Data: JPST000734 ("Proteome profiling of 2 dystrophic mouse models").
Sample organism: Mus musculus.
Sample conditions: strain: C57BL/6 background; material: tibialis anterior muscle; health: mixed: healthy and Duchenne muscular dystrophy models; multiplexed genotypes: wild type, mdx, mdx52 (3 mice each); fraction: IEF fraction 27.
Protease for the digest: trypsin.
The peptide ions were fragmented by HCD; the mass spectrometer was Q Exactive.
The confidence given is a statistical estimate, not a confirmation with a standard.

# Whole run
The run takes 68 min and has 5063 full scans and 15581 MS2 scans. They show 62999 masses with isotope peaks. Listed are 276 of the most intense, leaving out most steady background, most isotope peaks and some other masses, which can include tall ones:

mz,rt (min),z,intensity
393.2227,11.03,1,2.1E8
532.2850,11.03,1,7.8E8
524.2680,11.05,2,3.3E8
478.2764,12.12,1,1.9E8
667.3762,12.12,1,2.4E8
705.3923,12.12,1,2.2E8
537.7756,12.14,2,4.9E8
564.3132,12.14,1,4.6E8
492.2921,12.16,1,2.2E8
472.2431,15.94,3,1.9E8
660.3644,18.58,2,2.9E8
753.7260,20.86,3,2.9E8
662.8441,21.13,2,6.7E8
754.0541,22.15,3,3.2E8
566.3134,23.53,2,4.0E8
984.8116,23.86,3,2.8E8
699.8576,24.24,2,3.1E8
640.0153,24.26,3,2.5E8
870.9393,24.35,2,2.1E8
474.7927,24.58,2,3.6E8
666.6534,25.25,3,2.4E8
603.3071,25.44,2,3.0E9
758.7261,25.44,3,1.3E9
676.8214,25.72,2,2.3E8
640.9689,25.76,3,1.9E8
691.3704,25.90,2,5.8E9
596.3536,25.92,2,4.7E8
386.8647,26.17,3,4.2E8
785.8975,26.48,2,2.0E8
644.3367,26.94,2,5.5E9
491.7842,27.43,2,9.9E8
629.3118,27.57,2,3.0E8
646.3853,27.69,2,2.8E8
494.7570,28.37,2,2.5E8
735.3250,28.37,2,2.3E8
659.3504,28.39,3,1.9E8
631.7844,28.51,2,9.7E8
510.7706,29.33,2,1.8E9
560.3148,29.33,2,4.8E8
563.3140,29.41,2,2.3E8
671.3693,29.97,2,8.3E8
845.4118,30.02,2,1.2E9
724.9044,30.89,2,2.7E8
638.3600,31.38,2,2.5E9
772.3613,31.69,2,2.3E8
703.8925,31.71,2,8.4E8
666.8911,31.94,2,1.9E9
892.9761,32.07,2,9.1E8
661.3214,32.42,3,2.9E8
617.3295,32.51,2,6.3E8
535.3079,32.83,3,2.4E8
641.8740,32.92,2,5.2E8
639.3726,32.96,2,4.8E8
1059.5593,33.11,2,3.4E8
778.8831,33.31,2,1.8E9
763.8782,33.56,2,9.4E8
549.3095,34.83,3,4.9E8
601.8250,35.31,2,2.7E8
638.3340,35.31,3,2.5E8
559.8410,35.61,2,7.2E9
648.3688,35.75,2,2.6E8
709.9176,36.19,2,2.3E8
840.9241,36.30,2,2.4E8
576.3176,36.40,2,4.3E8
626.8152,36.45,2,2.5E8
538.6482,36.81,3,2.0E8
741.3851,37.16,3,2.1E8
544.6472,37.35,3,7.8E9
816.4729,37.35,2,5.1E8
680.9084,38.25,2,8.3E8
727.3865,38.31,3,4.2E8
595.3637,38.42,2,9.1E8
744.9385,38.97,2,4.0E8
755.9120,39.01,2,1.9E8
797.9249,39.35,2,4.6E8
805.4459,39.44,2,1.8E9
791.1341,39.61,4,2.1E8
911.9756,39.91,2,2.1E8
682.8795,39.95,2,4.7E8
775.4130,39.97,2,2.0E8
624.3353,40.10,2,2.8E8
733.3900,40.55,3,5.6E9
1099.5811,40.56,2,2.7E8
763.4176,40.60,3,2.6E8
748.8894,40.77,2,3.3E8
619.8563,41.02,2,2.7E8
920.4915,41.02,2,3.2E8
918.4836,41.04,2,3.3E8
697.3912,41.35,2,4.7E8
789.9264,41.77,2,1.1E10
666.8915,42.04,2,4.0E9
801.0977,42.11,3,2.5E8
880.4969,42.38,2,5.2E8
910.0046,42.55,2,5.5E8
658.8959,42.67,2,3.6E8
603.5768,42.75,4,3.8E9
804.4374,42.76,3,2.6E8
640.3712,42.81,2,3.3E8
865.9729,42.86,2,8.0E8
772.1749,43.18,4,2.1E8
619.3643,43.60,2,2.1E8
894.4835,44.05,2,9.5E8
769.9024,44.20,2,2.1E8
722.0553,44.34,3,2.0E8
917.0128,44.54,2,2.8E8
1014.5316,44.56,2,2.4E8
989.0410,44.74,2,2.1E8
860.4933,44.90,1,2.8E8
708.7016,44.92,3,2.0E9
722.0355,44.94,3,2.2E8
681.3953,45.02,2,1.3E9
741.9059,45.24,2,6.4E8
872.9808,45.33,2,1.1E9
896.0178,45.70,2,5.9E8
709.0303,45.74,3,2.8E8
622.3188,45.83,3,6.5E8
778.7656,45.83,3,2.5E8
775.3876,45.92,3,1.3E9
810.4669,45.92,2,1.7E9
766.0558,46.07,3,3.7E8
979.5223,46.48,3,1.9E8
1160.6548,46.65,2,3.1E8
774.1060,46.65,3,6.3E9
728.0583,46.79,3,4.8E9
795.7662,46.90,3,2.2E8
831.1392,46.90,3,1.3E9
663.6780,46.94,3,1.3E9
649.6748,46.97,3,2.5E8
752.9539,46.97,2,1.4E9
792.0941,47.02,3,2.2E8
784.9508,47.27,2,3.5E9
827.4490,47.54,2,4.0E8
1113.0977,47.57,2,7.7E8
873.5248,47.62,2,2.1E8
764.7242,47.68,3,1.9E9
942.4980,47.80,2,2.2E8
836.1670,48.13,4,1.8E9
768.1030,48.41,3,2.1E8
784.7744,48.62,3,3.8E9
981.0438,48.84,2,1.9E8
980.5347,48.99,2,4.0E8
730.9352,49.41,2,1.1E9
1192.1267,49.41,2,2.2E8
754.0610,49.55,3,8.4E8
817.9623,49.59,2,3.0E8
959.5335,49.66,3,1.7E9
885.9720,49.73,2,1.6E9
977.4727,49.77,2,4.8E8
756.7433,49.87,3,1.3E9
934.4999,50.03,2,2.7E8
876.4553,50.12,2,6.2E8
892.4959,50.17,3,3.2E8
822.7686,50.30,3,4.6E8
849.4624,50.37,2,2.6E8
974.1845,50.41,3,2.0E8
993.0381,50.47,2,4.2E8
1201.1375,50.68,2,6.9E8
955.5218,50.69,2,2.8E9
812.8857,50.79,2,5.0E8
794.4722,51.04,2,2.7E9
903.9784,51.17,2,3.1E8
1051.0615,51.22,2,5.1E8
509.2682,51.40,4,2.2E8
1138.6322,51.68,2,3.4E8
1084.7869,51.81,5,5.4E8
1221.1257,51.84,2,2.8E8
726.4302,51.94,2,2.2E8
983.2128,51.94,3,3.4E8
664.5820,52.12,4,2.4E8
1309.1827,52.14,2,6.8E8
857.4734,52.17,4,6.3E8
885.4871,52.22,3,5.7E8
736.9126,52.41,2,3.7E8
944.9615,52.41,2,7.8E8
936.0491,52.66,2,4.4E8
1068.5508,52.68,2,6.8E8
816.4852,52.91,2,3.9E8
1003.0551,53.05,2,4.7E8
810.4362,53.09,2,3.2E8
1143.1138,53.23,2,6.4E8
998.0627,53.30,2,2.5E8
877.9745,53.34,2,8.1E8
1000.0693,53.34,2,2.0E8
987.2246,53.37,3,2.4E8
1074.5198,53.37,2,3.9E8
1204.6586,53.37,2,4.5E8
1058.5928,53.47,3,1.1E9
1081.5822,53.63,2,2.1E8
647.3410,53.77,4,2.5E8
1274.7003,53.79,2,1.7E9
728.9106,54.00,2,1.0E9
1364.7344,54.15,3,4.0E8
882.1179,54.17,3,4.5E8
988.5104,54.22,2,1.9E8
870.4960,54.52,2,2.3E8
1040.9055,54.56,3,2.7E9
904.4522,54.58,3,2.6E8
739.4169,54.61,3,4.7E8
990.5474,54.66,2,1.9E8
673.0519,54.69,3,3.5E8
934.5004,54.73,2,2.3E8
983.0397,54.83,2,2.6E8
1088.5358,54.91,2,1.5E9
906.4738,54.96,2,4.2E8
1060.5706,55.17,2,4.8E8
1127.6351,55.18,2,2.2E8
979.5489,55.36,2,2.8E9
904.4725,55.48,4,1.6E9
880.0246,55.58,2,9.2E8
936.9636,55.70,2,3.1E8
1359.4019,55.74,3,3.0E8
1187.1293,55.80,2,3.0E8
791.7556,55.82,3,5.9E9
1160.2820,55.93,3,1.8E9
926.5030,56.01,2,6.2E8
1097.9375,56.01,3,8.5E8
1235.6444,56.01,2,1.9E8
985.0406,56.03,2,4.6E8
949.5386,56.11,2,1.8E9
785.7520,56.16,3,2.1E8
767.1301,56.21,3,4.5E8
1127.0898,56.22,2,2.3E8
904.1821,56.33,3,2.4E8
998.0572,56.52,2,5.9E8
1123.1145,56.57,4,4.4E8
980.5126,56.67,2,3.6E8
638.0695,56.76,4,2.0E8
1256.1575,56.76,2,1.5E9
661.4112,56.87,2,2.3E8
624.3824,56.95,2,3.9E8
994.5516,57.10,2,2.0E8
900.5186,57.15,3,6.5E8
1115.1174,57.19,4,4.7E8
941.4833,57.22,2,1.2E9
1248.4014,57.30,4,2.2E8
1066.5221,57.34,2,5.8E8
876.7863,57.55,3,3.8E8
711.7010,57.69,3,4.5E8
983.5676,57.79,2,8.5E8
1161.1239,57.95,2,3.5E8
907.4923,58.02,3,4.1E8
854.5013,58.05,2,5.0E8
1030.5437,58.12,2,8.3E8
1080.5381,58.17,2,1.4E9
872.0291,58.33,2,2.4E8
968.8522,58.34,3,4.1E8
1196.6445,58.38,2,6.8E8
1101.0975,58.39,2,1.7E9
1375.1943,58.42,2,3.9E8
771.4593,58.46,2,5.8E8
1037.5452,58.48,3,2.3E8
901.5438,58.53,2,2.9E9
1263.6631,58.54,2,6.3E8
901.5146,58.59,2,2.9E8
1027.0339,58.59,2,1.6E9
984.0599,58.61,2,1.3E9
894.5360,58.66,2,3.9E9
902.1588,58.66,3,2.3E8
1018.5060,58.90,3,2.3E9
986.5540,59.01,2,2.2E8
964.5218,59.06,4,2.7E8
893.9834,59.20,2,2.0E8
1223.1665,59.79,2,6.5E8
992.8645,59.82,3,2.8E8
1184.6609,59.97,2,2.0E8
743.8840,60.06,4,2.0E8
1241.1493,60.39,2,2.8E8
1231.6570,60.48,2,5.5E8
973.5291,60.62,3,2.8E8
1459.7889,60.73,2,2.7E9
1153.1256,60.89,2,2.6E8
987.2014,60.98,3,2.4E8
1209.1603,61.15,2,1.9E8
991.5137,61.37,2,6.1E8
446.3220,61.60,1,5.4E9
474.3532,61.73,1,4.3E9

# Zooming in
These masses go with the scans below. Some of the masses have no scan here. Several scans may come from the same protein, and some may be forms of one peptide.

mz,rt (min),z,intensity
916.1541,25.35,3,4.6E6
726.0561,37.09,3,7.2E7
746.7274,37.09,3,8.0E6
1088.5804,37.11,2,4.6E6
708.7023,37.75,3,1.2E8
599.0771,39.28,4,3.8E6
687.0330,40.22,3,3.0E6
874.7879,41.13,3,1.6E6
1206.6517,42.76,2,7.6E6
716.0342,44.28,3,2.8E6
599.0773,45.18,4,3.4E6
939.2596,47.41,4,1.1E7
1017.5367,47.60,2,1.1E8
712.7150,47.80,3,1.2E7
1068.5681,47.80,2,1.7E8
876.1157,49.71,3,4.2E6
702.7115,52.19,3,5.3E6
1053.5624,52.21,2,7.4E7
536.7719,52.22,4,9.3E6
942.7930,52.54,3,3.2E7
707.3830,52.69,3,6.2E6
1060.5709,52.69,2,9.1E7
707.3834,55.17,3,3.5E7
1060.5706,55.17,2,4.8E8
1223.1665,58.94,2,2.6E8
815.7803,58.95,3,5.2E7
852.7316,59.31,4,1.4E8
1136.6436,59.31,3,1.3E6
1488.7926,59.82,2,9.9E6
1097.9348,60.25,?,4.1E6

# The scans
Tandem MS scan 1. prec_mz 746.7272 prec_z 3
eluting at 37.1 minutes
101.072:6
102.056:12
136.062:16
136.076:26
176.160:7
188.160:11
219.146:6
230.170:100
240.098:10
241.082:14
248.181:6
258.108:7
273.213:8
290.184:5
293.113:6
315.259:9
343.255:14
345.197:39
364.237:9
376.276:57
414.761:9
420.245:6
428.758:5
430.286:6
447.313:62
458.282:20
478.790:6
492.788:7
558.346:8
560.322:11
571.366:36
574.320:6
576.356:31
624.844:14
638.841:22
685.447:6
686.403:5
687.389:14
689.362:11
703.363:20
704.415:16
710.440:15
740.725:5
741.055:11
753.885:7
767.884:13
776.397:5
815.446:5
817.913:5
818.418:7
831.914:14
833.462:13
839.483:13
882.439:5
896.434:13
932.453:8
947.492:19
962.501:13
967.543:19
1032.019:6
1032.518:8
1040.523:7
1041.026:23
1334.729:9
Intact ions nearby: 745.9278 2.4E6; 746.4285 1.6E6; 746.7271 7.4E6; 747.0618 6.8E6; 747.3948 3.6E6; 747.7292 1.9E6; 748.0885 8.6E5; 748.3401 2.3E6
ID: [TMT6plex]-DLLREQYEEEQEAK[TMT6plex]
ID confidence: 0.99
Lower-ranked matches: none found
Peak annotations: 376.276: y1, 447.313: y2, 576.356: y3, 704.415: y4, 833.462: y5, 962.501: y6, 947.492: y13^2+, 345.197: b1, 458.282: b2, 571.366: b3, 364.237: b4^2+, 428.758: b5^2+, 492.788: b6^2+, 574.320: b7^2+, 638.841: b8^2+, 703.363: b9^2+, 767.884: b10^2+, 831.914: b11^2+, 896.434: b12^2+, 558.346: y3-18, 686.403: y4-18, 687.389: y4-17, 815.446: y5-18, 882.439: y12-17^2+, 710.440: b4-17, 839.483: b5-17, 420.245: b5-17^2+, 967.543: b6-17, 430.286: a2, 740.725: prec-18^3+, 741.055: prec-17^3+, 240.098: internal EQ-18, 258.108: internal EQ, 293.113: internal YE, 101.072: imm Q, 102.056: imm E, 136.076: imm Y, 230.170: tag ion

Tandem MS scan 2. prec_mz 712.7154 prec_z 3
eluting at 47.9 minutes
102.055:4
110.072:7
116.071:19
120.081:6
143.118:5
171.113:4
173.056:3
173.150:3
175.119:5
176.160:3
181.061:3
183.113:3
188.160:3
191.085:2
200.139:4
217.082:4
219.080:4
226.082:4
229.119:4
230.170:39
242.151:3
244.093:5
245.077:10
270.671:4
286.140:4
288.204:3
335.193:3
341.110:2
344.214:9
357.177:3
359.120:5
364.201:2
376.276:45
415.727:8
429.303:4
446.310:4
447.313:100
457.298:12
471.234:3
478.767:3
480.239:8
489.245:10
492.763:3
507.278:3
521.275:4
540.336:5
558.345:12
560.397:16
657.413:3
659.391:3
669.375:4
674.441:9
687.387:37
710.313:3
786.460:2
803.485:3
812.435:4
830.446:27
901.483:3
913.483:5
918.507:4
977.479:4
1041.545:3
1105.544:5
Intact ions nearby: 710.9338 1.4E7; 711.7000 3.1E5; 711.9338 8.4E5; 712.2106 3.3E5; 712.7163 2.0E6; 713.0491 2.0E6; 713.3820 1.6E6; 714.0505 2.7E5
ID: [TMT6plex]-NLTEE[Methyl]M[Oxidation]AGLDENIAK[TMT6plex]
ID confidence: 0.90
Lower-ranked matches: none found
Peak annotations: 376.276: y1, 447.313: y2, 560.397: y3, 674.441: y4, 803.485: y5, 918.507: y6, 344.214: b1, 457.298: b2, 558.345: b3, 687.387: b4, 830.446: b5, 977.479: b6, 1105.544: b8, 657.413: y4-17, 786.460: y5-17, 901.483: y6-17, 540.336: b3-18, 669.375: b4-18, 812.435: b5-18, 913.483: b6-64, 1041.545: b8-64, 429.303: a2, 659.391: a4, 143.118: internal GL-28, 171.113: internal GL, 191.085: internal M[Oxidation]A-28, 217.082: internal DE-28, 219.080: internal M[Oxidation]A, 226.082: internal EN-18, 229.119: internal LD, 242.151: internal AGL, 244.093: internal EN, 245.077: internal DE, 286.140: internal GLD, 341.110: internal DEN-18, 357.177: internal ENI, 359.120: internal DEN, 102.055: imm E, 230.170: tag ion

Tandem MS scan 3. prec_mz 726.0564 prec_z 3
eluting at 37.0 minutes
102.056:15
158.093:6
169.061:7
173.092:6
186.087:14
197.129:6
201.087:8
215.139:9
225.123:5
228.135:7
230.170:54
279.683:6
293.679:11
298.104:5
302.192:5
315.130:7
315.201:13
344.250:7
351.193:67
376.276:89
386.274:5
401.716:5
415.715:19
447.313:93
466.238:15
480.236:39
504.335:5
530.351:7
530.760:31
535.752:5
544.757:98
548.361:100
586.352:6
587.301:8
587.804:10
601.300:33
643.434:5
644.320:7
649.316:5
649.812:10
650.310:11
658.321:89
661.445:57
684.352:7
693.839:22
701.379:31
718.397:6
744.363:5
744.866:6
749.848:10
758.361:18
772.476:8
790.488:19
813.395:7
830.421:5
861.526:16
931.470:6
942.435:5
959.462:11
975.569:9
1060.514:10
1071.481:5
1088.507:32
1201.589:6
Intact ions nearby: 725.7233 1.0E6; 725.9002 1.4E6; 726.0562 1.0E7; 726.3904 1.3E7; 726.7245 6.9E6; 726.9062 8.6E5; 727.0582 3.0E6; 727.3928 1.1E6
ID: [TMT6plex]-RAEDEEEINAELTAK[TMT6plex]
ID confidence: 0.99
Lower-ranked matches: none found
Peak annotations: 376.276: y1, 447.313: y2, 548.361: y3, 661.445: y4, 790.488: y5, 861.526: y6, 975.569: y7, 386.274: b1, 586.352: b3, 293.679: b3^2+, 701.379: b4, 351.193: b4^2+, 830.421: b5, 415.715: b5^2+, 959.462: b6, 480.236: b6^2+, 1088.507: b7, 544.757: b7^2+, 1201.589: b8, 601.300: b8^2+, 658.321: b9^2+, 693.839: b10^2+, 758.361: b11^2+, 530.351: y3-18, 643.434: y4-18, 772.476: y5-18, 684.352: b4-17, 813.395: b5-17, 942.435: b6-17, 1071.481: b7-17, 535.752: b7-18^2+, 649.316: b9-18^2+, 649.812: b9-17^2+, 749.848: b11-17^2+, 931.470: a6, 1060.514: a7, 158.093: internal NA-28, 173.092: internal TA, 186.087: internal NA, 197.129: internal LT-18, 201.087: internal AE, 215.139: internal LT, 228.135: internal IN, 315.130: internal NAE, 102.056: imm E, 230.170: tag ion, 650.310: b9-17^2+ 13C

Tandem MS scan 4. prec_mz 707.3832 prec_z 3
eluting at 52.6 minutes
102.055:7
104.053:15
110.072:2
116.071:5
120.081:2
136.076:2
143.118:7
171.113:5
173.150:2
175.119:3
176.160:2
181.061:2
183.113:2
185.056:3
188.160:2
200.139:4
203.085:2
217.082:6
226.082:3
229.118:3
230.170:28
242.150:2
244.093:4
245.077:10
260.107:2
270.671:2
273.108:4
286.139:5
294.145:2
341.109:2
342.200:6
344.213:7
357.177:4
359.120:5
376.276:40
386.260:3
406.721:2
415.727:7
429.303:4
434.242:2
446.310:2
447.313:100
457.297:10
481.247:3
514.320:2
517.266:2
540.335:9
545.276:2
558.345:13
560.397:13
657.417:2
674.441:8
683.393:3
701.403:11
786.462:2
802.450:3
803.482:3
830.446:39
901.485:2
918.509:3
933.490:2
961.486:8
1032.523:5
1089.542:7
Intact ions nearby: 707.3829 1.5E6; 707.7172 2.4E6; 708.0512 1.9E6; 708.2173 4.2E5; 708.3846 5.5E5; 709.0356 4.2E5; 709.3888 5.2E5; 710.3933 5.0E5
Compared with scan 2, this peptide measures about 16.00 Da lighter. Recurring here: scan 2's b3, b5, y1, y2, y3, y4, y5 and y6. Moved by the same mass: scan 2's b6 to 961.486, b8 to 1089.542.
ID: [TMT6plex]-NLTE[Methyl]EMAGLDENIAK[TMT6plex]
ID confidence: 0.90
Lower-ranked matches: none found
Peak annotations: 376.276: y1, 447.313: y2, 560.397: y3, 674.441: y4, 803.482: y5, 918.509: y6, 344.213: b1, 457.297: b2, 558.345: b3, 701.403: b4, 830.446: b5, 961.486: b6, 1032.523: b7, 1089.542: b8, 657.417: y4-17, 786.462: y5-17, 901.485: y6-17, 540.335: b3-18, 683.393: b4-18, 429.303: a2, 802.450: a5, 933.490: a6, 143.118: internal GL-28, 171.113: internal GL, 203.085: internal MA, 217.082: internal DE-28, 226.082: internal EN-18, 229.118: internal LD, 242.150: internal AGL, 244.093: internal EN, 245.077: internal DE, 260.107: internal MAG, 273.108: internal E[Methyl]E, 286.139: internal GLD, 341.109: internal DEN-18, 357.177: internal ENI, 359.120: internal DEN, 102.055: imm E, 104.053: imm M, 230.170: tag ion

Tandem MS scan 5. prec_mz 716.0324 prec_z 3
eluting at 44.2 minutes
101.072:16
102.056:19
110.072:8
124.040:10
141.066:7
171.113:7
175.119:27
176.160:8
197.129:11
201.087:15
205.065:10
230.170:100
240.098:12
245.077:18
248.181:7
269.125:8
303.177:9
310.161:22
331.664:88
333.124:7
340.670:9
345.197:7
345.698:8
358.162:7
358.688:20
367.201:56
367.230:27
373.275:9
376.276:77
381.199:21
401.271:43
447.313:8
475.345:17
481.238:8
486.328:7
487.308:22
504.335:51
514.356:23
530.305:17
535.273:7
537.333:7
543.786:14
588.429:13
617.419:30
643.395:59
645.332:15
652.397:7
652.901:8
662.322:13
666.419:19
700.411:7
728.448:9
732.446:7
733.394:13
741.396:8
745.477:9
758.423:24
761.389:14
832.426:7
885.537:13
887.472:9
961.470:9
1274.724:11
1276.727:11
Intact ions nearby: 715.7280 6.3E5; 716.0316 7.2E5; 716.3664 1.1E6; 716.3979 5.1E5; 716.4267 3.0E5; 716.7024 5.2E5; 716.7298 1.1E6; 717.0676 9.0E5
ID: [TMT6plex]-HADSVAELGEQIDNLQR and a sodium ion in place of a proton (+21.982 Da), position not fixed by the fragments
ID confidence: 0.90
Lower-ranked matches: none found
Peak annotations: 175.119: y1, 303.177: y2, 530.305: y4, 645.332: y5, 758.423: y6, 367.230: b1, 662.322: b4, 331.664: b4^2+, 761.389: b5, 381.199: b5^2+, 832.426: b6, 961.470: b7, 481.238: b7^2+, 741.396: y6-17, 101.072: imm Q, 102.056: imm E, 110.072: imm H, 230.170: tag ion

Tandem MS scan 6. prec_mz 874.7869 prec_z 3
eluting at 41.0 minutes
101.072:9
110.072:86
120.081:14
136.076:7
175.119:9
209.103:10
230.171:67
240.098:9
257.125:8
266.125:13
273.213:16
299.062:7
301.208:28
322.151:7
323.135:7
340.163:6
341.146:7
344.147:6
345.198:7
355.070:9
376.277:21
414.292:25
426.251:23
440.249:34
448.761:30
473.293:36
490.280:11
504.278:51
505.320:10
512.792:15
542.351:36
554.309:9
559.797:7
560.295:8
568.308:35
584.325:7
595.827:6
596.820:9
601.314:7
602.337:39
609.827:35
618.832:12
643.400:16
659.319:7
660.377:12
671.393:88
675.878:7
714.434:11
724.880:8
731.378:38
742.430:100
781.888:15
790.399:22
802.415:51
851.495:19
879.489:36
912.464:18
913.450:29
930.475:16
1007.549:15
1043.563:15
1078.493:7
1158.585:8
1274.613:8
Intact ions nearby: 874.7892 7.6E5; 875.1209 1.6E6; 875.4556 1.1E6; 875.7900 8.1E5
ID: [TMT6plex]-ALQEAHQQTLDDLQAEED[Dehydrated]K[TMT6plex]
ID confidence: 0.90
Lower-ranked matches: none found
Peak annotations: 376.277: y1, 473.293: y2, 602.337: y3, 731.378: y4, 802.415: y5, 930.475: y6, 1043.563: y7, 1158.585: y8, 301.208: b1, 414.292: b2, 542.351: b3, 671.393: b4, 742.430: b5, 879.489: b6, 440.249: b6^2+, 1007.549: b7, 504.278: b7^2+, 568.308: b8^2+, 618.832: b9^2+, 790.399: b12^2+, 584.325: y3-18, 912.464: y6-18, 913.450: y6-17, 559.797: b8-17^2+, 609.827: b9-18^2+, 781.888: b12-17^2+, 273.213: a1, 643.400: a4, 714.434: a5, 851.495: a6, 209.103: internal AH, 257.125: internal QQ, 266.125: internal HQ, 344.147: internal LDD, 101.072: imm Q, 110.072: imm H, 230.171: tag ion, 560.295: b8-17^2+ 13C

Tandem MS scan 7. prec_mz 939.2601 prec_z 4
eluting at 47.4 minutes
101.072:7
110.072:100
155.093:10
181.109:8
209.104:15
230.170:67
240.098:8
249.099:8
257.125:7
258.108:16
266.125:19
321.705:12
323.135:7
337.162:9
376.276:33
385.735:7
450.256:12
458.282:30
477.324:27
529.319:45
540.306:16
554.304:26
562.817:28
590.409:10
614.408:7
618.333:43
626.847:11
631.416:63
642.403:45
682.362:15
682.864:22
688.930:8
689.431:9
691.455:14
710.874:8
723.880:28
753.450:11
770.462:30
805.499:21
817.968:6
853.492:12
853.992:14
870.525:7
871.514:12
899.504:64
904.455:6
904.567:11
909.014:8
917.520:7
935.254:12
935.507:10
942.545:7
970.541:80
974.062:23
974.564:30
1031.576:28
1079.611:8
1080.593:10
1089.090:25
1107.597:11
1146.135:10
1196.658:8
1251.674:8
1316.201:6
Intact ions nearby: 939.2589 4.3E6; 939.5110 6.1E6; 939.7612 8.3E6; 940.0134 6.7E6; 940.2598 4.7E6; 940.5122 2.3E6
ID: [TMT6plex]-K[Succinyl]ALQEAHQQTLDDLQAEEDK[TMT6plex]VNTLTK[TMT6plex]
ID confidence: 0.90
Lower-ranked matches: none found
Peak annotations: 376.276: y1, 477.324: y2, 590.409: y3, 691.455: y4, 805.499: y5, 904.567: y6, 631.416: y7^2+, 688.930: y8^2+, 753.450: y9^2+, 817.968: y10^2+, 853.492: y11^2+, 917.520: y12^2+, 974.062: y13^2+, 1031.576: y14^2+, 1089.090: y15^2+, 458.282: b1, 529.319: b2, 642.403: b3, 321.705: b3^2+, 770.462: b4, 385.735: b4^2+, 899.504: b5, 450.256: b5^2+, 970.541: b6, 1107.597: b7, 554.304: b7^2+, 618.333: b8^2+, 682.362: b9^2+, 904.455: b13^2+, 909.014: y12-17^2+, 1251.674: y18-17^2+, 723.880: b10-18^2+, 614.408: a3, 871.514: a5, 942.545: a6, 1079.611: a7, 181.109: internal AH-28, 209.104: internal AH, 240.098: internal QE-18, 257.125: internal QQ, 258.108: internal QE, 266.125: internal HQ, 337.162: internal AHQ, 101.072: imm Q, 110.072: imm H, 230.170: tag ion, 682.864: b9^2+ 13C, 689.431: y8^2+ 13C, 853.992: y11^2+ 13C, 974.564: y13^2+ 13C

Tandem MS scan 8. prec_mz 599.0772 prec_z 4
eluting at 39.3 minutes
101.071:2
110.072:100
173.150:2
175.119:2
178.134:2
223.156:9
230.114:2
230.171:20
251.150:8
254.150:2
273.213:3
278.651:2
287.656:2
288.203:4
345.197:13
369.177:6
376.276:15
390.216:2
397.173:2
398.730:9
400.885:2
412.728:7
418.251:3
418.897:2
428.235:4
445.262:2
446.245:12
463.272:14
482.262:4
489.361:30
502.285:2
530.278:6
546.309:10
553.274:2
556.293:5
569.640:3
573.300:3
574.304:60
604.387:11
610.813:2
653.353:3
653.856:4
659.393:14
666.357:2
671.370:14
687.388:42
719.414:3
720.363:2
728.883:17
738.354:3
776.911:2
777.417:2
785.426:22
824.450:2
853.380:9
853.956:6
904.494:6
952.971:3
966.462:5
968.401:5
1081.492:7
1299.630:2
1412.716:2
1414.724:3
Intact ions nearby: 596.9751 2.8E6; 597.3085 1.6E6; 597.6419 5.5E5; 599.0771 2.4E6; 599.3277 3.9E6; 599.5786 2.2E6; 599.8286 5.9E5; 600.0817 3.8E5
ID: [TMT6plex]-DTQLHLDD[Dehydrated]ALRGQDDLK[TMT6plex]
ID confidence: 0.80
Lower-ranked matches: none found
Peak annotations: 376.276: y1, 489.361: y2, 604.387: y3, 719.414: y4, 904.494: y6, 671.370: y10^2+, 728.883: y11^2+, 785.426: y12^2+, 853.956: y13^2+, 569.640: y13^3+, 345.197: b1, 446.245: b2, 574.304: b3, 687.388: b4, 824.450: b5, 412.728: b5^2+, 610.813: b9^2+, 952.971: b15^2+, 720.363: y11-17^2+, 776.911: y12-17^2+, 428.235: b2-18, 556.293: b3-18, 418.251: a2, 546.309: a3, 659.393: a4, 223.156: internal LH-28, 230.114: internal TQ, 251.150: internal LH, 397.173: internal LDD[Dehydrated]A, 101.071: imm Q, 110.072: imm H, 230.171: tag ion, 777.417: y12-17^2+ 13C

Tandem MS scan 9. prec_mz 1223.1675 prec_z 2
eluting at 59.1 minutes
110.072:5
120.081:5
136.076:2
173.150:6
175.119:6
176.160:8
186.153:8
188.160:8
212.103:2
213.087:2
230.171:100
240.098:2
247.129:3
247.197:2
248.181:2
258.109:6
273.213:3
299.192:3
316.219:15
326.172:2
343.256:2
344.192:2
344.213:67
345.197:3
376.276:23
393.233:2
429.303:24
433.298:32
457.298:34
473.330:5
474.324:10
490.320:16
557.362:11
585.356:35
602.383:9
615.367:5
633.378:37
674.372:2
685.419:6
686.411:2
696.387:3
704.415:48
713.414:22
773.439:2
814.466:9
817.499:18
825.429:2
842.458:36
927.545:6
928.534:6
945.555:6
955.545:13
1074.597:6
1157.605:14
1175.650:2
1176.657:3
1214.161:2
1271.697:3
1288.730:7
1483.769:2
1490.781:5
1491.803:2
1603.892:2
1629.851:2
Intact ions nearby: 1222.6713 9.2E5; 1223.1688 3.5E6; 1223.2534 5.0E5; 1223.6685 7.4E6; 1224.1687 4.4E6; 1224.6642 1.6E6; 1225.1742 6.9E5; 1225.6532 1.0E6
ID: [TMT6plex]-NLQQEISDLTEQIAE[Methyl]GGK[TMT6plex]
ID confidence: 0.90
Lower-ranked matches: none found
Peak annotations: 376.276: y1, 433.298: y2, 490.320: y3, 633.378: y4, 704.415: y5, 817.499: y6, 945.555: y7, 1074.597: y8, 1175.650: y9, 1288.730: y10, 1490.781: y12, 344.213: b1, 457.298: b2, 585.356: b3, 713.414: b4, 842.458: b5, 955.545: b6, 1157.605: b8, 615.367: y4-18, 686.411: y5-18, 927.545: y7-18, 928.534: y7-17, 1271.697: y10-17, 696.387: b4-17, 825.429: b5-17, 316.219: a1, 429.303: a2, 557.362: a3, 685.419: a4, 814.466: a5, 1214.161: prec-18^2+, 240.098: internal QE-18, 258.109: internal QE, 230.171: tag ion, 1176.657: y9 13C

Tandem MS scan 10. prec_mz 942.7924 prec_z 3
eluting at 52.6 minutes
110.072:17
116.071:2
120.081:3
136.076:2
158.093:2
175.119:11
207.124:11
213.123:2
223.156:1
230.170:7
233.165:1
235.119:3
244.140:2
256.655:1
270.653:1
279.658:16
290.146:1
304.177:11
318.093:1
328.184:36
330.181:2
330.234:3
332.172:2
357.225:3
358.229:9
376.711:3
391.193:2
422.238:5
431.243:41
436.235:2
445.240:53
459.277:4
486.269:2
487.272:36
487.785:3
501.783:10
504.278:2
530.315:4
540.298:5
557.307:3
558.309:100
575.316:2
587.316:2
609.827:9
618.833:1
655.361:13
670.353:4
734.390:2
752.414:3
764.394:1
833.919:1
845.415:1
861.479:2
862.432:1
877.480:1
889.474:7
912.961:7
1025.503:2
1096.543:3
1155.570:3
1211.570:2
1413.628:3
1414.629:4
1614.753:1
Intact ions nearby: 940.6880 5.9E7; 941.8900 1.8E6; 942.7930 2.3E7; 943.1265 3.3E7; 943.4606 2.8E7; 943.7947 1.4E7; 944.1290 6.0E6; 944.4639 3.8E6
ID: [TMT6plex]-QEAPPHIFSISDN[Deamidated]AYQFM[Oxidation]LTDR
ID confidence: 0.80
Lower-ranked matches: [TMT6plex]-QEAPPHIFSISDNAYQ[Deamidated]FM[Oxidation]LTDR (confidence 0.05)
Peak annotations under the best match: 175.119: y1, 290.146: y2, 391.193: y3, 504.278: y4, 358.229: b1, 487.272: b2, 558.309: b3, 655.361: b4, 752.414: b5, 889.474: b6, 445.240: b6^2+, 501.783: b7^2+, 575.316: b8^2+, 618.833: b9^2+, 833.919: b13^2+, 158.093: y1-17, 486.269: y4-18, 587.316: y5-64, 1025.503: y8-64, 1096.543: y9-64, 1211.570: y10-64, 1413.628: y12-64, 540.298: b3-18, 436.235: b6-18^2+, 609.827: b9-18^2+, 330.234: a1, 459.277: a2, 530.315: a3, 861.479: a6, 207.124: internal PH-28, 235.119: internal PH, 318.093: internal SDN[Deamidated], 332.172: internal PPH, 110.072: imm H, 120.081: imm F, 136.076: imm Y, 230.170: tag ion, 1414.629: y12-64 13C

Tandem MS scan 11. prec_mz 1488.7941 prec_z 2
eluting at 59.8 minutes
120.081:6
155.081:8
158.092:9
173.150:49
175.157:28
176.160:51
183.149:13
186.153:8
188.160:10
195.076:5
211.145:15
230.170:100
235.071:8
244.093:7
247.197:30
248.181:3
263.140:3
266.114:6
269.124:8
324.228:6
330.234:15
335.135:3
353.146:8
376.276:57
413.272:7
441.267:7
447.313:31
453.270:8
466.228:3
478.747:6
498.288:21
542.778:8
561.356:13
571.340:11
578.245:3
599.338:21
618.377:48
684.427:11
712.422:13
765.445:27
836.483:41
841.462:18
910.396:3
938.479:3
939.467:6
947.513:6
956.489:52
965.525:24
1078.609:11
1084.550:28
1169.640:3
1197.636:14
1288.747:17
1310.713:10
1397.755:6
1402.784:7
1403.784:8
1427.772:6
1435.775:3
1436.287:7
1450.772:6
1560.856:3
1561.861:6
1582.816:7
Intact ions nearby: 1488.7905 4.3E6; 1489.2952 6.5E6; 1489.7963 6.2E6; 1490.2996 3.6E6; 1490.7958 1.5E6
ID: [TMT6plex]-M[Oxidation]QGTLEDQIIQ[Deamidated]ANPLLEAFGNAK[TMT6plex]
ID confidence: 0.25
Lower-ranked matches: [TMT6plex]-M[Oxidation]Q[Deamidated]GTLEDQIIQANPLLEAFGNAK[TMT6plex] (confidence 0.20); [TMT6plex]-M[Oxidation]QGTLEDQIIQAN[Deamidated]PLLEAFGNAK[TMT6plex] (confidence 0.20); [TMT6plex]-M[Oxidation]QGTLEDQ[Deamidated]IIQANPLLEAFGNAK[TMT6plex] (confidence 0.15)
Peak annotations under the best match: 376.276: y1, 447.313: y2, 561.356: y3, 618.377: y4, 765.445: y5, 836.483: y6, 965.525: y7, 1078.609: y8, 1288.747: y10, 1402.784: y11, 947.513: y7-18, 441.267: b2-64, 498.288: b3-64, 599.338: b4-64, 712.422: b5-64, 841.462: b6-64, 956.489: b7-64, 1084.550: b8-64, 1197.636: b9-64, 1310.713: b10-64, 324.228: internal PLL, 453.270: internal PLLE, 120.081: imm F, 230.170: tag ion, 1403.784: y11 13C

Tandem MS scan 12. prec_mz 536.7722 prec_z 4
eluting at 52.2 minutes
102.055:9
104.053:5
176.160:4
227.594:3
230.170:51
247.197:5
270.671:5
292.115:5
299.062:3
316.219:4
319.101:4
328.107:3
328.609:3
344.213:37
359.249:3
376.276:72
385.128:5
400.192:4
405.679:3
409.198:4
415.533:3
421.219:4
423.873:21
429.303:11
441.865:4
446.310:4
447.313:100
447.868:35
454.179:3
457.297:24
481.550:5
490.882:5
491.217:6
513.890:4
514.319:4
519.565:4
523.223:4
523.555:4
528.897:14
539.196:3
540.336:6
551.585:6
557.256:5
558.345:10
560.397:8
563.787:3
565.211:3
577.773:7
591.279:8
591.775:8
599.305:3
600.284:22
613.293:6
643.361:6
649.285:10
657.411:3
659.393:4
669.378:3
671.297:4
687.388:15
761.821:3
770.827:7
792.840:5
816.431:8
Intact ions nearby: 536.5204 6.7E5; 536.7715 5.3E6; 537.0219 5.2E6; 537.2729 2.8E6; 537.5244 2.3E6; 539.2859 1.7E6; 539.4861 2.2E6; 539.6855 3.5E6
Relative to scan 4, the neutral mass is about 23.93 Da heavier. Shared peaks include scan 4's b1, b2, b3, y1, y2 and y3.
ID: [TMT6plex]-NLTEEMAGLDENIAK[TMT6plex] and a calcium ion in place of two protons (+37.947 Da), position not fixed by the fragments
ID confidence: 0.90
Lower-ranked matches: none found
Peak annotations: 376.276: y1, 447.313: y2, 560.397: y3, 421.219: y5^2+, 563.787: y8^2+, 599.305: y9^2+, 344.213: b1, 457.297: b2, 558.345: b3, 687.388: b4, 816.431: b5, 359.249: y1-17, 657.411: y4-17, 540.336: b3-18, 669.378: b4-18, 316.219: a1, 429.303: a2, 659.393: a4, 102.055: imm E, 104.053: imm M, 230.170: tag ion

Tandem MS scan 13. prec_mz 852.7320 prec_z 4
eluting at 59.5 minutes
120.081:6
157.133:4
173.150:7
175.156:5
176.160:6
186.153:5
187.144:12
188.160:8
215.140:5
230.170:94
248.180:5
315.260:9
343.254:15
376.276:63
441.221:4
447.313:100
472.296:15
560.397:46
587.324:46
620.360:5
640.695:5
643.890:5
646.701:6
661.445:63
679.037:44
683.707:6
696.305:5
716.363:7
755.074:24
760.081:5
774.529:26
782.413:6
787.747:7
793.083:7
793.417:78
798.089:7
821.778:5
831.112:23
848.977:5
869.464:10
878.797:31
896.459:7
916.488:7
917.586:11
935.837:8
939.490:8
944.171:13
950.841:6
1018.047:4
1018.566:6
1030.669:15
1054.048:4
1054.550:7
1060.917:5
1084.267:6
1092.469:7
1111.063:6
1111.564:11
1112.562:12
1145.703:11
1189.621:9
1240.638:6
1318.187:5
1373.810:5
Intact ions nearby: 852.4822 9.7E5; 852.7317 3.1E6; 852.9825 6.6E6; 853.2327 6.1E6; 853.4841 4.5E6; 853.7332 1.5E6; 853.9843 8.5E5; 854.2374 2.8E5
ID: [TMT6plex]-LEDEC[Carbamidomethyl]SELK[TMT6plex]K[TMT6plex]DIDDLE[Methyl]LTLAK[TMT6plex]
ID confidence: 0.90
Lower-ranked matches: none found
Peak annotations: 376.276: y1, 447.313: y2, 560.397: y3, 661.445: y4, 774.529: y5, 917.586: y6, 1030.669: y7, 1145.703: y8, 1373.810: y10, 343.254: b1, 472.296: b2, 587.324: b3, 716.363: b4, 1092.469: b7, 640.695: b10^3+, 1018.047: b11^2+, 679.037: b11^3+, 755.074: b13^3+, 1189.621: b14^2+, 793.417: b14^3+, 831.112: b15^3+, 878.797: b16^3+, 916.488: b17^3+, 315.260: a1, 187.144: internal LT-28, 215.140: internal LT, 230.170: tag ion

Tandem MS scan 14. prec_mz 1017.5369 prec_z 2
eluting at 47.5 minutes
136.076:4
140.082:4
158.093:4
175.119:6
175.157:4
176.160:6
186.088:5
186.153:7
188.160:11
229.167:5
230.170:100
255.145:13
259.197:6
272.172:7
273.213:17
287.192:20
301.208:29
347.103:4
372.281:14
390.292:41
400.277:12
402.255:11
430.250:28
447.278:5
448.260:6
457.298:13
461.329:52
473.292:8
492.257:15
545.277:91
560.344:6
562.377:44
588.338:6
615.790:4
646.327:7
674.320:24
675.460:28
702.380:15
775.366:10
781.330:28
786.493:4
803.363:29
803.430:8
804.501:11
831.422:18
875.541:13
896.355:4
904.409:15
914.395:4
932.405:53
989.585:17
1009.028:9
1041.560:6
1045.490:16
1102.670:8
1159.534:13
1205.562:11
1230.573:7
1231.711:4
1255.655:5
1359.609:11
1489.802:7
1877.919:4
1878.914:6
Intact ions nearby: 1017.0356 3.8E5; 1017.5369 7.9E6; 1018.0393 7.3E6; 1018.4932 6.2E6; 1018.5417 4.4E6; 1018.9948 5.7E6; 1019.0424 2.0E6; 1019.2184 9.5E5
ID: none found

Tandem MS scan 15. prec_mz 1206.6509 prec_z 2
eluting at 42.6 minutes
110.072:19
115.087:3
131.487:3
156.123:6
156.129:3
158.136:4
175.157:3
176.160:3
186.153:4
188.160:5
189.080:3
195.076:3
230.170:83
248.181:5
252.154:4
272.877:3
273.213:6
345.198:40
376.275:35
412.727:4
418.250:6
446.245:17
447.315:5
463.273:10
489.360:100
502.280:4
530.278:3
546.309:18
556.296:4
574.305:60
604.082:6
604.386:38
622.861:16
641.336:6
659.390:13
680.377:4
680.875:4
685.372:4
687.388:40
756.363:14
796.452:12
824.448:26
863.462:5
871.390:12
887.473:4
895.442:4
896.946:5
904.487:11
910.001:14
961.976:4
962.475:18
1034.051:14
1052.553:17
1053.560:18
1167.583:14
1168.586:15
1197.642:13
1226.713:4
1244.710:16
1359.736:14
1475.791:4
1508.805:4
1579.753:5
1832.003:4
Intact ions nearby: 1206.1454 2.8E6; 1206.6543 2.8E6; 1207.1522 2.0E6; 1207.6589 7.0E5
ID: [TMT6plex]-DTQLHLDDALRGQDDLK[TMT6plex] picked at isotope +1
ID confidence: 0.99
Lower-ranked matches: none found
Peak annotations: 376.275: y1, 489.360: y2, 604.386: y3, 904.487: y6, 1244.710: y9, 622.861: y9^2+, 1359.736: y10, 680.377: y10^2+, 1034.051: y16^2+, 345.198: b1, 446.245: b2, 574.305: b3, 687.388: b4, 824.448: b5, 1052.553: b7, 1167.583: b8, 961.976: b15^2+, 887.473: y6-17, 1226.713: y9-18, 556.296: b3-18, 895.442: b14-18^2+, 418.250: a2, 546.309: a3, 659.390: a4, 796.452: a5, 1197.642: prec-17^2+, 110.072: imm H, 230.170: tag ion, 680.875: y10^2+ 13C, 962.475: b15^2+ 13C, 1053.560: b7 13C, 1168.586: b8 13C

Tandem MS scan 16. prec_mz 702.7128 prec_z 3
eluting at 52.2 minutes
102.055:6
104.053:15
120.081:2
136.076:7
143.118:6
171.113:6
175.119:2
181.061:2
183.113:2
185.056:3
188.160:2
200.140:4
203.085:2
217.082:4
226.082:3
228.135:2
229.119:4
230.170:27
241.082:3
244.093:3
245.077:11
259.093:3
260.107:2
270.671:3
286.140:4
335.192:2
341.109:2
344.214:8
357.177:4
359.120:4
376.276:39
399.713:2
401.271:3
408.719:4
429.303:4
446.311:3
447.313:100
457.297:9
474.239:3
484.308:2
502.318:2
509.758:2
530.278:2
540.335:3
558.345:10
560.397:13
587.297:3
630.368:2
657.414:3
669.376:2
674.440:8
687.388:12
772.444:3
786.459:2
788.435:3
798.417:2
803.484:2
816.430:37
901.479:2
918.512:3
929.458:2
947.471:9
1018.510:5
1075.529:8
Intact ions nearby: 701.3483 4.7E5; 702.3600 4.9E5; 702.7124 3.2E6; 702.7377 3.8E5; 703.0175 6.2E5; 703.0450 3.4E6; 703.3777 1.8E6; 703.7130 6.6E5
Against scan 4, the neutral mass is about 14.01 Da lighter. The peaks in common include scan 4's b2, b3, y1, y2, y3, y4, y5 and y6. Moved by the same mass: that scan's b4 to 687.388, b5 to 816.430, b6 to 947.471, b7 to 1018.510, b8 to 1075.529.
ID: [TMT6plex]-NLTEEMAGLDENIAK[TMT6plex]
ID confidence: 0.99
Lower-ranked matches: none found
Peak annotations: 376.276: y1, 447.313: y2, 560.397: y3, 674.440: y4, 803.484: y5, 918.512: y6, 344.214: b1, 457.297: b2, 558.345: b3, 687.388: b4, 816.430: b5, 947.471: b6, 1018.510: b7, 1075.529: b8, 657.414: y4-17, 786.459: y5-17, 901.479: y6-17, 540.335: b3-18, 669.376: b4-18, 798.417: b5-18, 929.458: b6-18, 429.303: a2, 788.435: a5, 143.118: internal GL-28, 171.113: internal GL, 200.140: internal NI-28, 203.085: internal MA, 217.082: internal DE-28, 226.082: internal EN-18, 228.135: internal NI, 229.119: internal LD, 241.082: internal EE-18, 244.093: internal EN, 245.077: internal DE, 259.093: internal EE, 260.107: internal MAG, 286.140: internal GLD, 341.109: internal DEN-18, 357.177: internal ENI, 359.120: internal DEN, 102.055: imm E, 104.053: imm M, 230.170: tag ion

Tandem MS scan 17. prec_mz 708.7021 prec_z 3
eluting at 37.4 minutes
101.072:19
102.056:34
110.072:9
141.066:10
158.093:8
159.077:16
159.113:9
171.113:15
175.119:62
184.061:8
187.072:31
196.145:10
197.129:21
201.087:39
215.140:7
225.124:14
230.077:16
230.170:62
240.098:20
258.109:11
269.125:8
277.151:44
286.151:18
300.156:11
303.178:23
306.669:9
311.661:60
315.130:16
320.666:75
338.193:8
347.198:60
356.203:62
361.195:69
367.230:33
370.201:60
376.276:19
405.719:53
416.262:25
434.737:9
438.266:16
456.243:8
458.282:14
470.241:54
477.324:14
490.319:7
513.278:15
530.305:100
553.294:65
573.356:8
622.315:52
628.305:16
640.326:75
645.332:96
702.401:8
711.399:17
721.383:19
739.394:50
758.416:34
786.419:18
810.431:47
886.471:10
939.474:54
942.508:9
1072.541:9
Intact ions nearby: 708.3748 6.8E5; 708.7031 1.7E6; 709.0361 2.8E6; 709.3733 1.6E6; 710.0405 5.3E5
Relative to scan 5, this peptide measures about 21.99 Da lighter. Shared peaks include that scan's b1, y1, y2, y4, y5 and y6. Moved by the same mass, divided by the ion's charge: that scan's b4 to 640.326, b4^2+ to 320.666, b5 to 739.394, b5^2+ to 370.201, b6 to 810.431.
ID: [TMT6plex]-HADSVAELGEQIDNLQR
ID confidence: 0.99
Lower-ranked matches: none found
Peak annotations: 175.119: y1, 303.178: y2, 416.262: y3, 530.305: y4, 645.332: y5, 758.416: y6, 886.471: y7, 1072.541: y9, 367.230: b1, 438.266: b2, 553.294: b3, 277.151: b3^2+, 640.326: b4, 320.666: b4^2+, 739.394: b5, 370.201: b5^2+, 810.431: b6, 405.719: b6^2+, 939.474: b7, 470.241: b7^2+, 158.093: y1-17, 286.151: y2-17, 513.278: y4-17, 628.305: y5-17, 434.737: y7-18^2+, 622.315: b4-18, 311.661: b4-18^2+, 721.383: b5-18, 361.195: b5-18^2+, 711.399: a5, 159.077: internal AD-28, 171.113: internal VA, 187.072: internal AD, 201.087: internal AE, 230.077: internal DN, 240.098: internal EQ-18, 258.109: internal EQ, 300.156: internal VAE, 315.130: internal GEQ, 456.243: internal IDNL, 101.072: imm Q, 102.056: imm E, 110.072: imm H, 230.170: tag ion

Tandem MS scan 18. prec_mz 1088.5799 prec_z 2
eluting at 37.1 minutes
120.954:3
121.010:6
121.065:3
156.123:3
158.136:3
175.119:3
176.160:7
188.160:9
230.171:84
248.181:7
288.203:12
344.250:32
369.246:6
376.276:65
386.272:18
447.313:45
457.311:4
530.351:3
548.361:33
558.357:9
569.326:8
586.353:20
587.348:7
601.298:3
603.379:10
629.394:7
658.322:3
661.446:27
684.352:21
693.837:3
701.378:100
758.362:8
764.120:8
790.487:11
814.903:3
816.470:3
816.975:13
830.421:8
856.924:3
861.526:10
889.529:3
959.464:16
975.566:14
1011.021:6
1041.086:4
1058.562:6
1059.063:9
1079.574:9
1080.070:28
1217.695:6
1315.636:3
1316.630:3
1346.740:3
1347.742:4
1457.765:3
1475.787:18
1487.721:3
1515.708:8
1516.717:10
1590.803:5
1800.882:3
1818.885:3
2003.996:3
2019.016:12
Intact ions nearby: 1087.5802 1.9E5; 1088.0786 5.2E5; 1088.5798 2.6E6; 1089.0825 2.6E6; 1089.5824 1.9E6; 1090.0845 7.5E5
Same neutral mass as scan 3, at another charge and at about the same time. Recurring here: scan 3's b11^2+, y1, y2, y3, y4, y5, y6 and y7.
ID: [TMT6plex]-RAEDEEEINAELTAK[TMT6plex]
ID confidence: 0.99
Lower-ranked matches: none found
Peak annotations: 376.276: y1, 447.313: y2, 548.361: y3, 661.446: y4, 790.487: y5, 861.526: y6, 975.566: y7, 1217.695: y9, 1346.740: y10, 1475.787: y11, 1590.803: y12, 386.272: b1, 457.311: b2, 586.353: b3, 701.378: b4, 830.421: b5, 959.464: b6, 601.298: b8^2+, 1315.636: b9, 658.322: b9^2+, 693.837: b10^2+, 1515.708: b11, 758.362: b11^2+, 814.903: b12^2+, 1800.882: b14, 530.351: y3-18, 1457.765: y11-18, 569.326: b3-17, 684.352: b4-17, 558.357: a3, 1487.721: a11, 1079.574: prec-18^2+, 1080.070: prec-17^2+, 230.171: tag ion, 1316.630: b9 13C, 1347.742: y10 13C, 1516.717: b11 13C

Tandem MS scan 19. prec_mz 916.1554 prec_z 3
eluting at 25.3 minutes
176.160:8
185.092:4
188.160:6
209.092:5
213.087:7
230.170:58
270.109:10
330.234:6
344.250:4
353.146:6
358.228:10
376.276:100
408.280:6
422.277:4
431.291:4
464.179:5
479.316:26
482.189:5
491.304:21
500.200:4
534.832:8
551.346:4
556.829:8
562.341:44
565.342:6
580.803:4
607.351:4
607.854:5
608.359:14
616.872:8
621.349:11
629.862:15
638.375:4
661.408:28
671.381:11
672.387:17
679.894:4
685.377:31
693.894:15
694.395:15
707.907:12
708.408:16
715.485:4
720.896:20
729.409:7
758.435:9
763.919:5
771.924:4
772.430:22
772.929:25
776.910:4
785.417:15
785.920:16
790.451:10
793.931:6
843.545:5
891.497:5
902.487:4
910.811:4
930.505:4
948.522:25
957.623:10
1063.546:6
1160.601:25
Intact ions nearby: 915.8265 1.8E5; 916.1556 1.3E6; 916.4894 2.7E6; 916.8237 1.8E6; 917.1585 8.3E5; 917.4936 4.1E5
ID: [TMT6plex]-QK[TMT6plex]QR[Deamidated]EEQAEPDGTEVADK[TMT6plex]
ID confidence: 0.90
Lower-ranked matches: none found
Peak annotations: 376.276: y1, 491.304: y2, 562.341: y3, 661.408: y4, 790.451: y5, 891.497: y6, 948.522: y7, 1063.546: y8, 1160.601: y9, 580.803: y9^2+, 358.228: b1, 715.485: b2, 843.545: b3, 422.277: b3^2+, 565.342: b5^2+, 629.862: b6^2+, 693.894: b7^2+, 729.409: b8^2+, 793.931: b9^2+, 930.505: y7-18, 556.829: b5-17^2+, 621.349: b6-17^2+, 685.377: b7-17^2+, 720.896: b8-17^2+, 785.417: b9-17^2+, 330.234: a1, 185.092: internal PD-28, 213.087: internal PD, 270.109: internal PDG, 500.200: internal PDGTE, 230.170: tag ion, 694.395: b7^2+ 13C, 785.920: b9-17^2+ 13C

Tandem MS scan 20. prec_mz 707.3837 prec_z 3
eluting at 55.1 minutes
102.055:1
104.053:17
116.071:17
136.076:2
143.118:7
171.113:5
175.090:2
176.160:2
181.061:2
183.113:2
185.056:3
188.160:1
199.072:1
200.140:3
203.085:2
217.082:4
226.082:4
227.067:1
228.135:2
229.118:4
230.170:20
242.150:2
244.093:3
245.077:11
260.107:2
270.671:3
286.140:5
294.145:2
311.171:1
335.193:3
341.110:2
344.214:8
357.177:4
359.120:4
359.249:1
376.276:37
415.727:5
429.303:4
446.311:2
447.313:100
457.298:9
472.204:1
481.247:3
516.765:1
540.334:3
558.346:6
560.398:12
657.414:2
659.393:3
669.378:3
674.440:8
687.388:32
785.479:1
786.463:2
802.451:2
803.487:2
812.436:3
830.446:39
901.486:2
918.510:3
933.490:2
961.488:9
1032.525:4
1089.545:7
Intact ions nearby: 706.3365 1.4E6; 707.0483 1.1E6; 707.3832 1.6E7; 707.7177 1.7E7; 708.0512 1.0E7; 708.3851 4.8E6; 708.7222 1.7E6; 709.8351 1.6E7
Same precursor as scan 4, but 3 min later. A modification may sit on another residue here, which would move the fragments between the two sites. Recurring here: scan 4's b7, b8, y1, y2, y3, y4, y5 and y6.
ID: [TMT6plex]-NLTEE[Methyl]MAGLDENIAK[TMT6plex]
ID confidence: 0.90
Lower-ranked matches: none found
Peak annotations: 376.276: y1, 447.313: y2, 560.398: y3, 674.440: y4, 803.487: y5, 918.510: y6, 344.214: b1, 457.298: b2, 558.346: b3, 687.388: b4, 830.446: b5, 961.488: b6, 1032.525: b7, 1089.545: b8, 359.249: y1-17, 657.414: y4-17, 785.479: y5-18, 786.463: y5-17, 901.486: y6-17, 540.334: b3-18, 669.378: b4-18, 812.436: b5-18, 429.303: a2, 659.393: a4, 802.451: a5, 933.490: a6, 143.118: internal GL-28, 171.113: internal GL, 175.090: internal MA-28, 200.140: internal NI-28, 203.085: internal MA, 217.082: internal DE-28, 226.082: internal EN-18, 227.067: internal DE-18, 228.135: internal NI, 229.118: internal LD, 242.150: internal AGL, 244.093: internal EN, 245.077: internal DE, 260.107: internal MAG, 286.140: internal GLD, 341.110: internal DEN-18, 357.177: internal ENI, 359.120: internal DEN, 472.204: internal LDEN, 102.055: imm E, 104.053: imm M, 230.170: tag ion

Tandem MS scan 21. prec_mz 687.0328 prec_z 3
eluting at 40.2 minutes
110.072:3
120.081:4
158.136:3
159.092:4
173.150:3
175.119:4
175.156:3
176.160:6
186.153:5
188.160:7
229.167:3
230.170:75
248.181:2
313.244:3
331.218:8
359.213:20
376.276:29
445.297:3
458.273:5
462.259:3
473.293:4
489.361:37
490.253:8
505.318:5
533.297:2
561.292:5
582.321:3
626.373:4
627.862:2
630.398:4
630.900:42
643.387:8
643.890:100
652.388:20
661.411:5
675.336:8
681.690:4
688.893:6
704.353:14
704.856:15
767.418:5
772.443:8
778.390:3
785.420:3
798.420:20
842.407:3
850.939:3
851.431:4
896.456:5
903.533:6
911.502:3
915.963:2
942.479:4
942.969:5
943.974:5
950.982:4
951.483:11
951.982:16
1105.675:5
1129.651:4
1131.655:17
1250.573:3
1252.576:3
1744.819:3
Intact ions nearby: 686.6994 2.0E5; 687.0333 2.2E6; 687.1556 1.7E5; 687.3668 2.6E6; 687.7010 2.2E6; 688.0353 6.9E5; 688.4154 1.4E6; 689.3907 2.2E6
ID: [TMT6plex]-EMANMK[TMT6plex]EDFEK[TMT6plex]
ID confidence: 0.99
Lower-ranked matches: none found
Peak annotations: 376.276: y1, 505.318: y2, 652.388: y3, 767.418: y4, 896.456: y5, 785.420: y9^2+, 850.939: y10^2+, 359.213: b1, 490.253: b2, 561.292: b3, 675.336: b4, 582.321: b6^2+, 704.353: b8^2+, 842.407: b10^2+, 331.218: a1, 462.259: a2, 533.297: a3, 120.081: imm F, 230.170: tag ion, 704.856: b8^2+ 13C

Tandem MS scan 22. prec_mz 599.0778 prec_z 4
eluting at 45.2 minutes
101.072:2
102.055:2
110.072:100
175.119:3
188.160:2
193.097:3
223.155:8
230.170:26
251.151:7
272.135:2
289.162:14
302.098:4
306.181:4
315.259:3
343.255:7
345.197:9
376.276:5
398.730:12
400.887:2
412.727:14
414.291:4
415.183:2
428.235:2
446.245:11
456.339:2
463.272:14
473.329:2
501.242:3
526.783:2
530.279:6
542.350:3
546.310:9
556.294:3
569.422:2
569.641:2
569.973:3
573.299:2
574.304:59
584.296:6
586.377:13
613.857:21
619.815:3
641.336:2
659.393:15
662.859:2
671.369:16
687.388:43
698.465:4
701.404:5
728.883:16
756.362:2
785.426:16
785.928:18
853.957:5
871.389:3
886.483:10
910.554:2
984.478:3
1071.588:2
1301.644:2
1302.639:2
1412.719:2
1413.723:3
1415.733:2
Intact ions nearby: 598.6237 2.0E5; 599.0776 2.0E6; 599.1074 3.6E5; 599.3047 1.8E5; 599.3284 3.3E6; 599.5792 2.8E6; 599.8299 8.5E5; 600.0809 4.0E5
ID: [TMT6plex]-DTQLHLDDALRGQDD[Dehydrated]LK[TMT6plex]
ID confidence: 0.85
Lower-ranked matches: none found
Peak annotations: 376.276: y1, 586.377: y3, 701.404: y4, 886.483: y6, 613.857: y9^2+, 671.369: y10^2+, 728.883: y11^2+, 785.426: y12^2+, 853.957: y13^2+, 569.641: y13^3+, 345.197: b1, 446.245: b2, 574.304: b3, 687.388: b4, 412.727: b5^2+, 526.783: b7^2+, 584.296: b8^2+, 619.815: b9^2+, 662.859: y10-17^2+, 428.235: b2-18, 556.294: b3-18, 546.310: a3, 659.393: a4, 223.155: internal LH-28, 251.151: internal LH, 302.098: internal DDA, 415.183: internal LDDA, 101.072: imm Q, 110.072: imm H, 230.170: tag ion, 569.973: y13^3+ 13C, 785.928: y12^2+ 13C

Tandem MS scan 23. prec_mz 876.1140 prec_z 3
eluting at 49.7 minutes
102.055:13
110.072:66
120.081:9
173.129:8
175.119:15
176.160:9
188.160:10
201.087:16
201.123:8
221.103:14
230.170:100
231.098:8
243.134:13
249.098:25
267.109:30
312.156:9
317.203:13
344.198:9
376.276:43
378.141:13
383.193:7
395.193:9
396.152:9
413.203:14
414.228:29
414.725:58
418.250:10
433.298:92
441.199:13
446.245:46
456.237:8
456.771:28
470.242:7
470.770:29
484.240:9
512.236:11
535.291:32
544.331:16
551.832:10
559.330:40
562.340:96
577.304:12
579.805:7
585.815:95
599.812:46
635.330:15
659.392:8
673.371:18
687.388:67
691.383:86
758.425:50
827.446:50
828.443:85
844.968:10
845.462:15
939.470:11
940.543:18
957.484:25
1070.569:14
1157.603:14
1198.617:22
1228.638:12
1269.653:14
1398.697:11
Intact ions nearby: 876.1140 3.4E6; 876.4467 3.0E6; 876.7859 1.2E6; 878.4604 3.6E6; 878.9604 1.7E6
ID: [TMT6plex]-SELQAS[Dehydrated]LEEAEASLEHEEGK[TMT6plex]
ID confidence: 0.80
Lower-ranked matches: [TMT6plex]-SELQASLE[Dehydrated]EAEASLEHEEGK[TMT6plex] (confidence 0.05)
Peak annotations under the best match: 376.276: y1, 433.298: y2, 562.340: y3, 691.383: y4, 828.443: y5, 414.725: y5^2+, 957.484: y6, 1070.569: y7, 1157.603: y8, 1228.638: y9, 317.203: b1, 446.245: b2, 559.330: b3, 687.388: b4, 758.425: b5, 827.446: b6, 1198.617: b9, 1269.653: b10, 1398.697: b11, 544.331: y3-18, 673.371: y4-18, 939.470: y6-18, 470.242: y6-18^2+, 418.250: a2, 659.392: a4, 173.129: internal SL-28, 201.087: internal EA, 201.123: internal SL, 243.134: internal EL, 249.098: internal EH-18, 267.109: internal EH, 312.156: internal S[Dehydrated]LE, 378.141: internal EHE-18, 383.193: internal AS[Dehydrated]LE, 396.152: internal EHE, 441.199: internal S[Dehydrated]LEE, 102.055: imm E, 110.072: imm H, 230.170: tag ion

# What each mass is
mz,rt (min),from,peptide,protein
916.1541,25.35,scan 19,[TMT6plex]-QK[TMT6plex]QR[Deamidated]EEQAEPDGTEVADK[TMT6plex],Myh4 (or a close relative)
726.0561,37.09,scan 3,[TMT6plex]-RAEDEEEINAELTAK[TMT6plex],Myh4 (or a close relative)
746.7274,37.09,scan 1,[TMT6plex]-DLLREQYEEEQEAK[TMT6plex],Myh4 (or a close relative)
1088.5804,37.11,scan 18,[TMT6plex]-RAEDEEEINAELTAK[TMT6plex],Myh4 (or a close relative)
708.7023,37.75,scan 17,[TMT6plex]-HADSVAELGEQIDNLQR,Myh4 (or a close relative)
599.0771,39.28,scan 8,[TMT6plex]-DTQLHLDD[Dehydrated]ALRGQDDLK[TMT6plex] (uncertain),"Myh4, if the peptide is right"
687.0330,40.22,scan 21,[TMT6plex]-EMANMK[TMT6plex]EDFEK[TMT6plex],Myh4
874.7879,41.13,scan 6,[TMT6plex]-ALQEAHQQTLDDLQAEED[Dehydrated]K[TMT6plex],Myh4 (or a close relative)
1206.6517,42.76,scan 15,[TMT6plex]-DTQLHLDDALRGQDDLK[TMT6plex] picked at isotope +1,Myh4
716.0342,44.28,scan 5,[TMT6plex]-HADSVAELGEQIDNLQR with a sodium ion in place of a proton (+21.982 Da) (unlocalised),Myh4 (or a close relative)
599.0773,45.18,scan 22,[TMT6plex]-DTQLHLDDALRGQDD[Dehydrated]LK[TMT6plex],Myh4
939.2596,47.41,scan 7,[TMT6plex]-K[Succinyl]ALQEAHQQTLDDLQAEEDK[TMT6plex]VNTLTK[TMT6plex],Myh4 (or a close relative)
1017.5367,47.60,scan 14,unassigned,-
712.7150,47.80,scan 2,[TMT6plex]-NLTEE[Methyl]M[Oxidation]AGLDENIAK[TMT6plex],Myh4 (or a close relative)
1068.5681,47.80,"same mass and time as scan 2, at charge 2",[TMT6plex]-NLTEE[Methyl]M[Oxidation]AGLDENIAK[TMT6plex],Myh4 (or a close relative)
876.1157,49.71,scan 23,[TMT6plex]-SELQAS[Dehydrated]LEEAEASLEHEEGK[TMT6plex] (site uncertain),Myh4
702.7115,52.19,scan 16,[TMT6plex]-NLTEEMAGLDENIAK[TMT6plex],Myh4 (or a close relative)
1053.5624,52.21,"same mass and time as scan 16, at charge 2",[TMT6plex]-NLTEEMAGLDENIAK[TMT6plex],Myh4 (or a close relative)
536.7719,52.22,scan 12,[TMT6plex]-NLTEEMAGLDENIAK[TMT6plex] with a calcium ion in place of two protons (+37.947 Da); the site is not settled,Myh4 (or a close relative)
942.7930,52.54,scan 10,[TMT6plex]-QEAPPHIFSISDN[Deamidated]AYQFM[Oxidation]LTDR (site uncertain),Myh4 (or a close relative)
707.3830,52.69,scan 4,[TMT6plex]-NLTE[Methyl]EMAGLDENIAK[TMT6plex],Myh4 (or a close relative)
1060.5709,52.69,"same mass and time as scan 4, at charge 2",[TMT6plex]-NLTE[Methyl]EMAGLDENIAK[TMT6plex],Myh4 (or a close relative)
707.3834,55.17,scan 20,[TMT6plex]-NLTEE[Methyl]MAGLDENIAK[TMT6plex],Myh4 (or a close relative)
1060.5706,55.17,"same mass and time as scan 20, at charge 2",[TMT6plex]-NLTEE[Methyl]MAGLDENIAK[TMT6plex],Myh4 (or a close relative)
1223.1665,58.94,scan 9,[TMT6plex]-NLQQEISDLTEQIAE[Methyl]GGK[TMT6plex],Myh4 (or a close relative)
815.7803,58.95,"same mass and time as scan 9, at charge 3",[TMT6plex]-NLQQEISDLTEQIAE[Methyl]GGK[TMT6plex],Myh4 (or a close relative)
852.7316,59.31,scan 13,[TMT6plex]-LEDEC[Carbamidomethyl]SELK[TMT6plex]K[TMT6plex]DIDDLE[Methyl]LTLAK[TMT6plex],Myh4 (or a close relative)
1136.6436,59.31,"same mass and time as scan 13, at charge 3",[TMT6plex]-LEDEC[Carbamidomethyl]SELK[TMT6plex]K[TMT6plex]DIDDLE[Methyl]LTLAK[TMT6plex],Myh4 (or a close relative)
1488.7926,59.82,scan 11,[TMT6plex]-M[Oxidation]QGTLEDQIIQ[Deamidated]ANPLLEAFGNAK[TMT6plex] (uncertain),a variant or close relative of Myh4
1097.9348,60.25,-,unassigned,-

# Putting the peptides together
- Scans 1, 2, 3, 4, 5, 6, 7, 9, 10, 11, 12, 13, 15, 16, 17, 18, 19, 20, 21, 22 and 23: 14 peptides of Myosin-4 (Myh4, Q5SX39) or of its close relatives. Scan 8 may belong here too.